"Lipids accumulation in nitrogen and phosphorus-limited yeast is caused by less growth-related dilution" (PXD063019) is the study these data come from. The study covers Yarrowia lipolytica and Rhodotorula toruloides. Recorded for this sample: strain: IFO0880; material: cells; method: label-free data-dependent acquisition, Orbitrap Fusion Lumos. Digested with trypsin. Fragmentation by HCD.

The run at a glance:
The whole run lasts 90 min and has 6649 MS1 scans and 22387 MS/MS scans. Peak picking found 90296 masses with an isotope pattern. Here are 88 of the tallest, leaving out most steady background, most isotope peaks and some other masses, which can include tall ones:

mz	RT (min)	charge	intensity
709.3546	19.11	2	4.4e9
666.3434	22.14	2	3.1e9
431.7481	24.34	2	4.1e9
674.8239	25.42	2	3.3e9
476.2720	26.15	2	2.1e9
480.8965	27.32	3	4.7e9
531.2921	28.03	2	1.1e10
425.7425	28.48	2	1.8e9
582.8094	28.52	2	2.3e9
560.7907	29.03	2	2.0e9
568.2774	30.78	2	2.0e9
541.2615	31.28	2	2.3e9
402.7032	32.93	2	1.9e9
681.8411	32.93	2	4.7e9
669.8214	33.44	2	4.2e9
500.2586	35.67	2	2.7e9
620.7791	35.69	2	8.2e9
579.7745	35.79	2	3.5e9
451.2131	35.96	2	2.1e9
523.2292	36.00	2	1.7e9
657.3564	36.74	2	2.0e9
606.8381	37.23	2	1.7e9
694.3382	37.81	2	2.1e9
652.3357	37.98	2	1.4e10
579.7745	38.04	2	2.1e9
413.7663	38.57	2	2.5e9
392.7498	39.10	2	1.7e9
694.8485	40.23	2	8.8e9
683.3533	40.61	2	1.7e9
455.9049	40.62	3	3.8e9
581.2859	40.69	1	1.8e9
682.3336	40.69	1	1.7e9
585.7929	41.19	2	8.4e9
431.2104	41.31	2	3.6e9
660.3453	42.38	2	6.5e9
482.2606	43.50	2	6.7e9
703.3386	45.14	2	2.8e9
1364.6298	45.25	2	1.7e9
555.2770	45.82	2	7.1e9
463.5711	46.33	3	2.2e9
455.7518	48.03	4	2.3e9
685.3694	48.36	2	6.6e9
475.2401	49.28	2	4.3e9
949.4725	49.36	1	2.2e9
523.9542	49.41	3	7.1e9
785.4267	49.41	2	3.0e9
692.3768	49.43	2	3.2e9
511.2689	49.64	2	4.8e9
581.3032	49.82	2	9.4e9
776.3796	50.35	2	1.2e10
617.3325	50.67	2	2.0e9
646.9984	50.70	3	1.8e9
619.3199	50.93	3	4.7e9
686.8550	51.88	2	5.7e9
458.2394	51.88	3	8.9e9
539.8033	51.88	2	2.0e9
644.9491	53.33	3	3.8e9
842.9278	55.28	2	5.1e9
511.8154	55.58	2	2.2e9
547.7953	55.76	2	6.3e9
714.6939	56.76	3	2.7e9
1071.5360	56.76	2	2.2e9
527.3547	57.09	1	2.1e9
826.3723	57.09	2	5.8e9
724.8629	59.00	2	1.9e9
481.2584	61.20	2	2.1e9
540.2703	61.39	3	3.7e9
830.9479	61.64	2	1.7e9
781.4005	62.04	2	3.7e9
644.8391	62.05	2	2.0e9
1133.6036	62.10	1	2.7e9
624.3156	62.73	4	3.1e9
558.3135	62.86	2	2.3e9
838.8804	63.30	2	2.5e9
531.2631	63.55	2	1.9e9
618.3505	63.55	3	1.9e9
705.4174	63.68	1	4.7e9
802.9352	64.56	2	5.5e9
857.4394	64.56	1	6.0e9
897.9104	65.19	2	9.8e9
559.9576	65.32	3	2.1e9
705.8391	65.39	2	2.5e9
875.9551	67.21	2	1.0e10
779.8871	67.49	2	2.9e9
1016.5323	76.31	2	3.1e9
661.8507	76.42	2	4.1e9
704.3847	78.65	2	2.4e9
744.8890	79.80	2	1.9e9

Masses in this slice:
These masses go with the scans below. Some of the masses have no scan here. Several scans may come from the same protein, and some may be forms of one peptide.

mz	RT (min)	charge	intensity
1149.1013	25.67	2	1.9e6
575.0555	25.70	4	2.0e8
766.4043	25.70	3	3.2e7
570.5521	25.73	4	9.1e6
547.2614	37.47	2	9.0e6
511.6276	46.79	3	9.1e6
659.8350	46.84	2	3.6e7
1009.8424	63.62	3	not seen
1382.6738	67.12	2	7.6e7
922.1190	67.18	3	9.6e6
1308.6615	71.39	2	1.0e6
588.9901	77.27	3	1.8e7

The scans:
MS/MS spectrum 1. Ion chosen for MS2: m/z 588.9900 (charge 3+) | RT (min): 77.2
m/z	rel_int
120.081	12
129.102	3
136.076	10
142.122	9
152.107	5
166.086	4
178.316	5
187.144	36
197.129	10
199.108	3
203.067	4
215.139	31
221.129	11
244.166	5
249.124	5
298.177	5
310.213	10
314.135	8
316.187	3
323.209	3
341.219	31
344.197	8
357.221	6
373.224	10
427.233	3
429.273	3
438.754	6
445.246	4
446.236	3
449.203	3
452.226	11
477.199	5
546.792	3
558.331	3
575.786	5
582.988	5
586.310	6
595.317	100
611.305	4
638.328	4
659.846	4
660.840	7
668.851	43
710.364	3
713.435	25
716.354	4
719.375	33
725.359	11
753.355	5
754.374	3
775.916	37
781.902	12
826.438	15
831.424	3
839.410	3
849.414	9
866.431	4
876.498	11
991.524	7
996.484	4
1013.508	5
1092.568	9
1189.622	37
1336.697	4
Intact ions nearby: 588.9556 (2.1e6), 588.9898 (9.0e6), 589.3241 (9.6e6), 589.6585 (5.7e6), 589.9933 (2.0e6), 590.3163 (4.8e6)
Peak annotations: 244.166 is y2 +PK; 341.219 is y3 +P; 713.435 is y6 +PFK; 357.221 is y6^2; 876.498 is y7 +Y; 438.754 is y7^2; 991.524 is y8 +D; 1092.568 is y9 +T; 546.792 is y9^2; 1189.622 is y10 +P; 595.317 is y10^2; 1336.697 is y11 +F; 668.851 is y11^2; 719.375 is y12^2 +T; 775.916 is y13^2 +I; 826.438 is y14^2 +T; 215.139 is b2 +LT; 429.273 is b4 +IT; 129.102 is y1-H2O; 323.209 is y3-H2O; 586.310 is y10-H2O^2; 659.846 is y11-H2O^2; 710.364 is y12-H2O^2; 197.129 is b2-H2O; 310.213 is b3-H2O; 558.331 is b5-H2O; 187.144 is a2; 582.988 is prec-H2O^3; 199.108 is PT internal; 221.129 is TF-CO internal; 249.124 is TF internal; 298.177 is TIT-H2O internal; 314.135 is PTD internal; 316.187 is TIT internal; 373.224 is PFK internal; 477.199 is PTDY internal; 120.081 is imm. F; 136.076 is imm. Y
Peptide candidates:
- LTITFPTDYPFKPPK [0.99]
Protein: E2 ubiquitin-conjugating enzyme (Rt10032_c03g1517, A0A511KAW0)

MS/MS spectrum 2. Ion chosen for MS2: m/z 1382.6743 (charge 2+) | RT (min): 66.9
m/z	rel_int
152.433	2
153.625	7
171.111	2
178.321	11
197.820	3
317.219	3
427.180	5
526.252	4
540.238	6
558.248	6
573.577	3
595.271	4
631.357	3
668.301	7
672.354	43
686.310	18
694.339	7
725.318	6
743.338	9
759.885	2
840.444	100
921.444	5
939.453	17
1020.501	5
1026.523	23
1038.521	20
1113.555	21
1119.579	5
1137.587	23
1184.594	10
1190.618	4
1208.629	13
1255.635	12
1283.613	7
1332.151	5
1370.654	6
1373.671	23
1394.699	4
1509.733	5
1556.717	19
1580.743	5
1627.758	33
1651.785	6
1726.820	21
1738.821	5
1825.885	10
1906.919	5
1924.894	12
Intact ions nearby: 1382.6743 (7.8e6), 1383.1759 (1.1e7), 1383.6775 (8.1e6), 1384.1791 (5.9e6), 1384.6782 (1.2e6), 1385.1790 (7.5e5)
Peak annotations: 317.219 is y3 +AVK; 672.354 is y6 +PEE; 840.444 is y8 +PA; 1026.523 is y9 +W; 1113.555 is y10 +S; 1184.594 is y11 +A; 1255.635 is y12 +A; 1370.654 is y13 +D; 1556.717 is y15 +GE; 1627.758 is y16 +A; 1726.820 is y17 +V; 1825.885 is y18 +V; 1283.613 is y26^2; 1332.151 is y27^2 +P; 558.248 is b6; 686.310 is b7 +Q; 743.338 is b8 +G; 939.453 is b10 +PV; 1038.521 is b11 +V; 1137.587 is b12 +V; 1208.629 is b13 +A; 1394.699 is b15 +GE; 1509.733 is b16 +D; 1580.743 is b17 +A; 1651.785 is b18 +A; 1738.821 is b19 +S; 1924.894 is b20 +W; 540.238 is b6-H2O; 668.301 is b7-H2O; 725.318 is b8-H2O; 921.444 is b10-H2O; 1020.501 is b11-H2O; 1119.579 is b12-H2O; 1190.618 is b13-H2O; 171.111 is a2; 1373.671 is prec-H2O^2; 427.180 is APEE internal; 526.252 is PEEAV internal; 595.271 is PAPEEA internal
Peptide candidates:
- TPSGSQQGPVVVAGEDAASWPAPEEAVK [0.99]
Protein: BY PROTMAP: gi|472584191|gb|EMS21797.1| RNA-binding protein [Rhodosporidium toruloides NP11] (FGENESH: predicted gene_10.115, A0A0K3CL48)

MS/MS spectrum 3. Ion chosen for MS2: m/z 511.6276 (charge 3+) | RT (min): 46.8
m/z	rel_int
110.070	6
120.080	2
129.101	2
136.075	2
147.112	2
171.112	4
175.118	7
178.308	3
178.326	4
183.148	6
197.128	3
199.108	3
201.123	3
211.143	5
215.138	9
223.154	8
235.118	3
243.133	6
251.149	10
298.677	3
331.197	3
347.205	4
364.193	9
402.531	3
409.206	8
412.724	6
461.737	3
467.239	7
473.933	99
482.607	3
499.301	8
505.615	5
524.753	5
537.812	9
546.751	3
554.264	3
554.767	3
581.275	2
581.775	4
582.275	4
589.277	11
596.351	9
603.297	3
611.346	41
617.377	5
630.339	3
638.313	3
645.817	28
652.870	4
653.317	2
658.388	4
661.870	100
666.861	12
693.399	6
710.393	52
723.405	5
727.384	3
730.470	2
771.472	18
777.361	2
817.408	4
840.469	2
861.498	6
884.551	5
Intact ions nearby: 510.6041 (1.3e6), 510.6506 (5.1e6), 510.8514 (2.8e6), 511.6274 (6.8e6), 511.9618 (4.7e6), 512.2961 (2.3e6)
Peak annotations: 175.118 is y1 +R; 499.301 is y4 +PVQ; 596.351 is y5 +P; 298.677 is y5^2; 693.399 is y6 +P; 347.205 is y6^2; 861.498 is y8 +PA; 537.812 is y10^2 +GR; 611.346 is y11^2 +F; 661.870 is y12^2 +T; 710.393 is y13^2 +P; 473.933 is y13^3; 211.143 is b2 +LP; 840.469 is b8; 652.870 is y12-H2O^2; 183.148 is a2; 505.615 is prec-H2O^3; 171.112 is PT-CO internal; 197.128 is PV internal; 199.108 is PT internal; 120.080 is imm. F
Peptide candidates:
- LPTFGRPAPPPVQR [0.99]
Protein: BY PROTMAP: gi|647395296|emb|CDR36603.1| RHTO0S02e04346g1_1 [Rhodosporidium toruloides] (FGENESH: predicted gene_8.364, A0A0K3CI53)

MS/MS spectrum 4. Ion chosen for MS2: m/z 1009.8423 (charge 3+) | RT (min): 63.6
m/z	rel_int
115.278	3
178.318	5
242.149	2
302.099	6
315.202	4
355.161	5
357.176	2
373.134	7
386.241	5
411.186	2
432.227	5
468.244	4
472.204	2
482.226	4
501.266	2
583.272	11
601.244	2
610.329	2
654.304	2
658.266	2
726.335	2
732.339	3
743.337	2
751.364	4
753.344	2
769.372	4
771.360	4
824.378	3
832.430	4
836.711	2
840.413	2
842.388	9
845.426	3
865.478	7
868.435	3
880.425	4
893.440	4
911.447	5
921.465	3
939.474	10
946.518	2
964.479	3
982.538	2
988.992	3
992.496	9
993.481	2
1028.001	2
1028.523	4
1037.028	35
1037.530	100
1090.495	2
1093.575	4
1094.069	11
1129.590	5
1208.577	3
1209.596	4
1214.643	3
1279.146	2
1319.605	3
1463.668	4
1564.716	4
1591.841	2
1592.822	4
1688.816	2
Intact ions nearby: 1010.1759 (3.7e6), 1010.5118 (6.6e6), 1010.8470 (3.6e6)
Peak annotations: 315.202 is y3 +PAK; 386.241 is y4 +A; 501.266 is y5 +D; 865.478 is y9; 1591.841 is y16; 1037.028 is y21^2; 1093.575 is y22^2 +L; 302.099 is b3 +DDA; 373.134 is b4 +A; 472.204 is b5 +V; 601.244 is b6 +E; 658.266 is b7 +G; 771.360 is b8 +L; 842.388 is b9 +A; 1028.523 is y21-NH3^2; 753.344 is b8-H2O; 824.378 is b9-H2O; 242.149 is AAV internal; 355.161 is DAPA internal; 357.176 is DAAV internal; 411.186 is PPSE internal; 482.226 is PPSEA internal
Peptide candidates:
- DDAAVEGLALPPSEAPSPTSEKPPAVDAPAK [0.90]
Protein: BY PROTMAP: gi|472584191|gb|EMS21797.1| RNA-binding protein [Rhodosporidium toruloides NP11] (FGENESH: predicted gene_10.115, A0A0K3CL48)

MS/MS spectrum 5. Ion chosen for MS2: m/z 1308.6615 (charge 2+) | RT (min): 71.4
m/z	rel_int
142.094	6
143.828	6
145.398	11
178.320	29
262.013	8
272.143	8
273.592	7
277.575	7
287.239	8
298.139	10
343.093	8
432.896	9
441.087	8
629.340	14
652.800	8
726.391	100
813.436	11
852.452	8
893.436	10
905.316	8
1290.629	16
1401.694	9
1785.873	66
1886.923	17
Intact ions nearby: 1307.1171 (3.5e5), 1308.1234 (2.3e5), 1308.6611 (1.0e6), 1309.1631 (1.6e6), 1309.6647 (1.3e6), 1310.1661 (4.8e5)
Peak annotations: 629.340 is y5; 726.391 is y6 +P; 1785.873 is y18; 893.436 is y18^2; 1886.923 is y19 +T; 298.139 is b3-H2O; 813.436 is b8-H2O
Peptide candidates:
- DVTISTLTPLSSSSSASNAAPPPPYR [0.60]
Protein: BY PROTMAP: gi|647395296|emb|CDR36603.1| RHTO0S02e04346g1_1 [Rhodosporidium toruloides] (FGENESH: predicted gene_8.364, A0A0K3CI53), if the peptide is right

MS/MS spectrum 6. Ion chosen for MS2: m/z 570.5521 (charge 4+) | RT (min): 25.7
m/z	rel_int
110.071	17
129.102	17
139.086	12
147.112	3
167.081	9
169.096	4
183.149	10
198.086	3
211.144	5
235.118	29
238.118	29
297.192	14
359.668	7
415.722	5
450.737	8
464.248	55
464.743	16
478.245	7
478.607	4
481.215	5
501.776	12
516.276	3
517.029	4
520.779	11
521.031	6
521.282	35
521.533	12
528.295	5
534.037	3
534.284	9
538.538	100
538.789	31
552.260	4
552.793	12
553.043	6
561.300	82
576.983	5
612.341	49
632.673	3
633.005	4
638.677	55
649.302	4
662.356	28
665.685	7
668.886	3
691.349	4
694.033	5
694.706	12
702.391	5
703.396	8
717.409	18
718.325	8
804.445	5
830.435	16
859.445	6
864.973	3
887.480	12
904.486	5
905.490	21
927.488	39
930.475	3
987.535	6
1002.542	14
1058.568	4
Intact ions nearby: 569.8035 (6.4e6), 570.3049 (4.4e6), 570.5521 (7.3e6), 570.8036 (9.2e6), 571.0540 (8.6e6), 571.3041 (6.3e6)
Peak annotations: 147.112 is y1 +K; 534.284 is y5; 830.435 is y8 +PAQ; 415.722 is y8^2; 927.488 is y9 +P; 464.248 is y9^2; 528.295 is y10^2 +K; 612.341 is y12^2 +PA; 668.886 is y13^2 +L; 717.409 is y14^2 +P; 478.607 is y14^3; 864.973 is y17^2 +GTH; 576.983 is y17^3; 638.677 is y19^3 +GQ; 694.706 is y21^3 +PA; 521.282 is y21^4; 538.538 is y22^4 +S[Dehydrated]; 552.793 is y23^4 +G; 198.086 is b3 +AGS[Dehydrated]; 516.276 is b17^3; 129.102 is y1-H2O; 238.118 is S[Dehydrated]PA internal; 297.192 is PAK internal; 110.071 is imm. H; 521.533 is y21^4 iso1; 538.789 is y22^4 iso1; 553.043 is y23^4 iso1
Peptide candidates:
- AGS[Dehydrated]PAGQGTHPLPAKPPAQAQTSK [0.65]
- AGSPAGQGT[Dehydrated]HPLPAKPPAQAQTSK [0.15]
Protein: BY PROTMAP: gi|472584191|gb|EMS21797.1| RNA-binding protein [Rhodosporidium toruloides NP11] (FGENESH: predicted gene_10.115, A0A0K3CL48), if the peptide is right

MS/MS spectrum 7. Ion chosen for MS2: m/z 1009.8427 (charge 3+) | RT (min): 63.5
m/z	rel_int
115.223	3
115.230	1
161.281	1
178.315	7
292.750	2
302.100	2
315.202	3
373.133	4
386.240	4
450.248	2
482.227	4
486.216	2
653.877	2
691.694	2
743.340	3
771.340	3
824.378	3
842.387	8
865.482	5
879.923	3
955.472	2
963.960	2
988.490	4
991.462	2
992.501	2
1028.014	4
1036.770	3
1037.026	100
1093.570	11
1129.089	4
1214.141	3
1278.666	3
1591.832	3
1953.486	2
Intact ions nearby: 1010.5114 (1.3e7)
The same precursor as scan 4 and at about the same time. Shared peaks include that scan's b4, b9, y3, y4, y9, y16, y21^2 and y22^2.
Peak annotations: 315.202 is y3 +PAK; 386.240 is y4 +A; 865.482 is y9; 1591.832 is y16; 1037.026 is y21^2; 1093.570 is y22^2 +L; 1129.089 is y23^2 +A; 1214.141 is y25^2 +GL; 1278.666 is y26^2 +E; 302.100 is b3 +DDA; 373.133 is b4 +A; 842.387 is b9; 955.472 is b10 +L; 1028.014 is y21-H2O^2; 824.378 is b9-H2O; 482.227 is PPSEA internal
Peptide candidates:
- DDAAVEGLALPPSEAPSPTSEKPPAVDAPAK [0.90]
Protein: BY PROTMAP: gi|472584191|gb|EMS21797.1| RNA-binding protein [Rhodosporidium toruloides NP11] (FGENESH: predicted gene_10.115, A0A0K3CL48)

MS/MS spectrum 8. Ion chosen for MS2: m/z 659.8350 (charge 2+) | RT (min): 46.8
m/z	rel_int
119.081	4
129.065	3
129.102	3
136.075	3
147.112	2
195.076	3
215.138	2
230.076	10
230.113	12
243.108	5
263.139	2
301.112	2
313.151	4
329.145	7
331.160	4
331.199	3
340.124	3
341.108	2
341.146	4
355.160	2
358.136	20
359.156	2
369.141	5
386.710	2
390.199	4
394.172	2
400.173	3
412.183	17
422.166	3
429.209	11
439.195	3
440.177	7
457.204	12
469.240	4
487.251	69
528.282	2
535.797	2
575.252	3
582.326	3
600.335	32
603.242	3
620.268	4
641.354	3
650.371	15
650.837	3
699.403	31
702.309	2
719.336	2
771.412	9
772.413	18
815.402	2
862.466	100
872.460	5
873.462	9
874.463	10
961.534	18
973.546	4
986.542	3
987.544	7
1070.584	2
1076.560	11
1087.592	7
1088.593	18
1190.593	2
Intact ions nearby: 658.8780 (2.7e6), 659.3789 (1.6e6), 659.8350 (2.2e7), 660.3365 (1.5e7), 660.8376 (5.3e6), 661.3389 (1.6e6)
Peak annotations: 147.112 is y1 +K; 390.199 is y4 +GGE; 487.251 is y5 +P; 600.335 is y6 +L; 699.403 is y7 +V; 862.466 is y8 +Y; 961.534 is y9 +V; 1076.560 is y10 +D; 129.065 is b2 +GA; 243.108 is b3 +N; 358.136 is b4 +D; 457.204 is b5 +V; 620.268 is b6 +Y; 719.336 is b7 +V; 129.102 is y1-H2O; 469.240 is y5-H2O; 582.326 is y6-H2O; 340.124 is b4-H2O; 341.108 is b4-NH3; 439.195 is b5-H2O; 440.177 is b5-NH3; 603.242 is b6-NH3; 702.309 is b7-NH3; 429.209 is a5; 230.076 is ND internal; 263.139 is VY internal; 301.112 is AND internal; 329.145 is NDV internal; 341.146 is PGGE internal; 136.075 is imm. Y
Peptide candidates:
- GANDVYVLPGGEK [0.99]
Protein: BY PROTMAP: gi|647395296|emb|CDR36603.1| RHTO0S02e04346g1_1 [Rhodosporidium toruloides] (FGENESH: predicted gene_8.364, A0A0K3CI53)

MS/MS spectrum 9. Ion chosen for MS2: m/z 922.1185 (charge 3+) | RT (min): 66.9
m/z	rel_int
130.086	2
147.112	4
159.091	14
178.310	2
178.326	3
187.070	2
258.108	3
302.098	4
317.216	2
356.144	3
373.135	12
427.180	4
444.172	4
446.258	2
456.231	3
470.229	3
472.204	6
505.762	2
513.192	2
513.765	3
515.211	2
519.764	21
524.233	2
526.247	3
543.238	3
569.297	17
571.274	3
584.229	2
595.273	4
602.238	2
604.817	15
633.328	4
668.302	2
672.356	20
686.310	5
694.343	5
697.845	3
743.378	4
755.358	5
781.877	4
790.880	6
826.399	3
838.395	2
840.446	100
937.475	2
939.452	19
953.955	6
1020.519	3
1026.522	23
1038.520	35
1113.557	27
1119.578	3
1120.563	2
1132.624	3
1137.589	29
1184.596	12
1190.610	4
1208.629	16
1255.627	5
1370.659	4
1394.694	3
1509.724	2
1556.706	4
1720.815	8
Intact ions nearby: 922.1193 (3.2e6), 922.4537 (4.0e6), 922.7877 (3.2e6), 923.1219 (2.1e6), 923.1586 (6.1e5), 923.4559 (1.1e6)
The same neutral mass as scan 2, at another charge and at about the same time. Recurring here: scan 2's y6, y8, y9, y10, y11, y12, y13 and y15.
Peak annotations: 147.112 is y1 +K; 317.216 is y3 +AV; 446.258 is y4 +E; 672.356 is y6 +PE; 840.446 is y8 +PA; 1026.522 is y9 +W; 513.765 is y9^2; 1113.557 is y10 +S; 1184.596 is y11 +A; 1255.627 is y12 +A; 1370.659 is y13 +D; 1556.706 is y15 +GE; 686.310 is b7; 939.452 is b10 +GPV; 1038.520 is b11 +V; 1137.589 is b12 +V; 1208.629 is b13 +A; 1394.694 is b15 +GE; 1509.724 is b16 +D; 130.086 is y1-NH3; 668.302 is b7-H2O; 1020.519 is b11-H2O; 1119.578 is b12-H2O; 1120.563 is b12-NH3; 1190.610 is b13-H2O; 1720.815 is b19-H2O; 187.070 is GE internal; 258.108 is AGE internal; 302.098 is GED internal; 356.144 is PEE internal; 373.135 is AGED internal; 427.180 is APEE internal; 524.233 is PAPEE internal; 526.247 is PEEAV internal; 595.273 is PAPEEA internal; 159.091 is imm. W
Peptide candidates:
- TPSGSQQGPVVVAGEDAASWPAPEEAVK [0.55]
- PTSGSQQGPVVVAGEDAASWPAPEEAVK [0.40]
Protein: BY PROTMAP: gi|472584191|gb|EMS21797.1| RNA-binding protein [Rhodosporidium toruloides NP11] (FGENESH: predicted gene_10.115, A0A0K3CL48), if the peptide is right

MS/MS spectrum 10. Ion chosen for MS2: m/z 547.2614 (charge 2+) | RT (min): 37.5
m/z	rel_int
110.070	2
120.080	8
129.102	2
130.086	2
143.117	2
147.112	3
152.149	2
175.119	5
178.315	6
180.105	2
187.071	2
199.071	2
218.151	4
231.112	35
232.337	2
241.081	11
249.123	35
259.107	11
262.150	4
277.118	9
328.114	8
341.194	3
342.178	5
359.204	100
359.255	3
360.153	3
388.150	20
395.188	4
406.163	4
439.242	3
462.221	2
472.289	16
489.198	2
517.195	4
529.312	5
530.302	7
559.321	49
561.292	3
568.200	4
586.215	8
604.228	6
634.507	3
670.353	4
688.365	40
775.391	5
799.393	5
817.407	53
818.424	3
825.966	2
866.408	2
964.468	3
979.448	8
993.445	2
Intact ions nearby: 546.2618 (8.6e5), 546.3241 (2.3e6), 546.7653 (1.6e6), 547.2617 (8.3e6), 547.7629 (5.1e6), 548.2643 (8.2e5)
Peak annotations: 175.119 is y1 +R; 262.150 is y2 +S; 359.204 is y3 +P; 472.289 is y4 +I; 559.321 is y5 +S; 688.365 is y6 +E; 817.407 is y7 +E; 964.468 is y8 +F; 277.118 is b2 +EF; 406.163 is b3 +E; 341.194 is y3-H2O; 342.178 is y3-NH3; 670.353 is y6-H2O; 799.393 is y7-H2O; 259.107 is b2-H2O; 388.150 is b3-H2O; 517.195 is b4-H2O; 604.228 is b5-H2O; 249.123 is a2; 120.080 is imm. F
Peptide candidates:
- EFEESIPSR [0.99]
Protein: E2 ubiquitin-conjugating enzyme (Rt10032_c03g1517, A0A511KAW0)

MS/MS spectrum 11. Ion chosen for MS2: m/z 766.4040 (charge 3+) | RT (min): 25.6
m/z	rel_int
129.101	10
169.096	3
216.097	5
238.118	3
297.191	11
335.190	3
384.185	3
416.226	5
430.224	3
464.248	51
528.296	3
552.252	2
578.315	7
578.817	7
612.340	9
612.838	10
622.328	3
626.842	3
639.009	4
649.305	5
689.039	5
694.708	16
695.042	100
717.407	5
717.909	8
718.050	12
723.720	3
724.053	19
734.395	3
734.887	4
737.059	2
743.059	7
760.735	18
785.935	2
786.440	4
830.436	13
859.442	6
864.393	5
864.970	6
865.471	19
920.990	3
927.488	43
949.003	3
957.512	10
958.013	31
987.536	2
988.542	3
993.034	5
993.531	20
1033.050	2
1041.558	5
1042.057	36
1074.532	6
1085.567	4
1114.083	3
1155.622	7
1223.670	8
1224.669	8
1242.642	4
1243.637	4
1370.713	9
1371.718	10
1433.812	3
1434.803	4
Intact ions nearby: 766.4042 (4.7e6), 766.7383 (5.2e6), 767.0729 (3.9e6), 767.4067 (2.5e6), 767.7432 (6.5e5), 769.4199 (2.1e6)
Peak annotations: 335.190 is y3 +TSK; 830.436 is y8; 927.488 is y9 +P; 464.248 is y9^2; 528.296 is y10^2 +K; 1223.670 is y12 +PA; 612.340 is y12^2; 1433.812 is y14 +PL; 717.407 is y14^2; 785.935 is y15^2 +H; 864.970 is y17^2 +GT; 957.512 is y19^2 +GQ; 993.034 is y20^2 +A; 1041.558 is y21^2 +P; 694.708 is y21^3; 723.720 is y22^3 +S; 216.097 is b3 +AGS; 384.185 is b5 +PA; 864.393 is b10; 1074.532 is b12 +PL; 1370.713 is b15 +PAK; 734.395 is b16^2 +P; 129.101 is y1-H2O; 949.003 is y19-NH3^2; 1033.050 is y21-NH3^2; 760.735 is prec-NH3^3; 297.191 is PAK internal; 612.838 is y12^2 iso1; 717.909 is y14^2 iso1; 786.440 is y15^2 iso1; 1224.669 is y12 iso1; 1371.718 is b15 iso1
Peptide candidates:
- AGSPAGQGTHPLPAKPPAQAQTSK [0.90]
Protein: BY PROTMAP: gi|472584191|gb|EMS21797.1| RNA-binding protein [Rhodosporidium toruloides NP11] (FGENESH: predicted gene_10.115, A0A0K3CL48)

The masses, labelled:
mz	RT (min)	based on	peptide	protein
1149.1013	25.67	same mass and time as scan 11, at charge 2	AGSPAGQGTHPLPAKPPAQAQTSK	BY PROTMAP: gi|472584191|gb|EMS21797.1| RNA-binding protein [Rhodosporidium toruloides NP11] (A0A0K3CL48)
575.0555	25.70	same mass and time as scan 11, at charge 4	AGSPAGQGTHPLPAKPPAQAQTSK	BY PROTMAP: gi|472584191|gb|EMS21797.1| RNA-binding protein [Rhodosporidium toruloides NP11] (A0A0K3CL48)
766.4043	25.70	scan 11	AGSPAGQGTHPLPAKPPAQAQTSK	BY PROTMAP: gi|472584191|gb|EMS21797.1| RNA-binding protein [Rhodosporidium toruloides NP11] (A0A0K3CL48)
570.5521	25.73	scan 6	AGS[Dehydrated]PAGQGTHPLPAKPPAQAQTSK (uncertain)	BY PROTMAP: gi|472584191|gb|EMS21797.1| RNA-binding protein [Rhodosporidium toruloides NP11] (A0A0K3CL48), if the peptide is right
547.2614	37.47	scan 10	EFEESIPSR	E2 ubiquitin-conjugating enzyme (A0A511KAW0)
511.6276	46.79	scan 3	LPTFGRPAPPPVQR	BY PROTMAP: gi|647395296|emb|CDR36603.1| RHTO0S02e04346g1_1 [Rhodosporidium toruloides] (A0A0K3CI53)
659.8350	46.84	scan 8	GANDVYVLPGGEK	BY PROTMAP: gi|647395296|emb|CDR36603.1| RHTO0S02e04346g1_1 [Rhodosporidium toruloides] (A0A0K3CI53)
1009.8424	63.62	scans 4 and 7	DDAAVEGLALPPSEAPSPTSEKPPAVDAPAK	BY PROTMAP: gi|472584191|gb|EMS21797.1| RNA-binding protein [Rhodosporidium toruloides NP11] (A0A0K3CL48)
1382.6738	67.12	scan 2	TPSGSQQGPVVVAGEDAASWPAPEEAVK	BY PROTMAP: gi|472584191|gb|EMS21797.1| RNA-binding protein [Rhodosporidium toruloides NP11] (A0A0K3CL48)
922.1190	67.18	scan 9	TPSGSQQGPVVVAGEDAASWPAPEEAVK (uncertain)	BY PROTMAP: gi|472584191|gb|EMS21797.1| RNA-binding protein [Rhodosporidium toruloides NP11] (A0A0K3CL48), if the peptide is right
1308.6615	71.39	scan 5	DVTISTLTPLSSSSSASNAAPPPPYR (uncertain)	BY PROTMAP: gi|647395296|emb|CDR36603.1| RHTO0S02e04346g1_1 [Rhodosporidium toruloides] (A0A0K3CI53), if the peptide is right
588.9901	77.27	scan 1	LTITFPTDYPFKPPK	E2 ubiquitin-conjugating enzyme (A0A511KAW0)

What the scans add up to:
- Scans 1 and 10: 2 peptides of E2 ubiquitin-conjugating enzyme (Rt10032_c03g1517, A0A511KAW0). These scans cover residues 478-492 and 1284-1292 of its 1644 residues.
- Scans 2, 4, 7 and 11: 3 peptides of BY PROTMAP: gi|472584191|gb|EMS21797.1| RNA-binding protein [Rhodosporidium toruloides NP11] (FGENESH: predicted gene_10.115, A0A0K3CL48). These scans cover residues 220-250, 353-380 and 473-496 of its 939 residues. Scans 6 and 9 may belong here too.
- Scans 3 and 8: 2 peptides of BY PROTMAP: gi|647395296|emb|CDR36603.1| RHTO0S02e04346g1_1 [Rhodosporidium toruloides] (FGENESH: predicted gene_8.364, A0A0K3CI53). These scans cover residues 152-164 and 237-250 of its 1215 residues. Scan 5 may belong here too.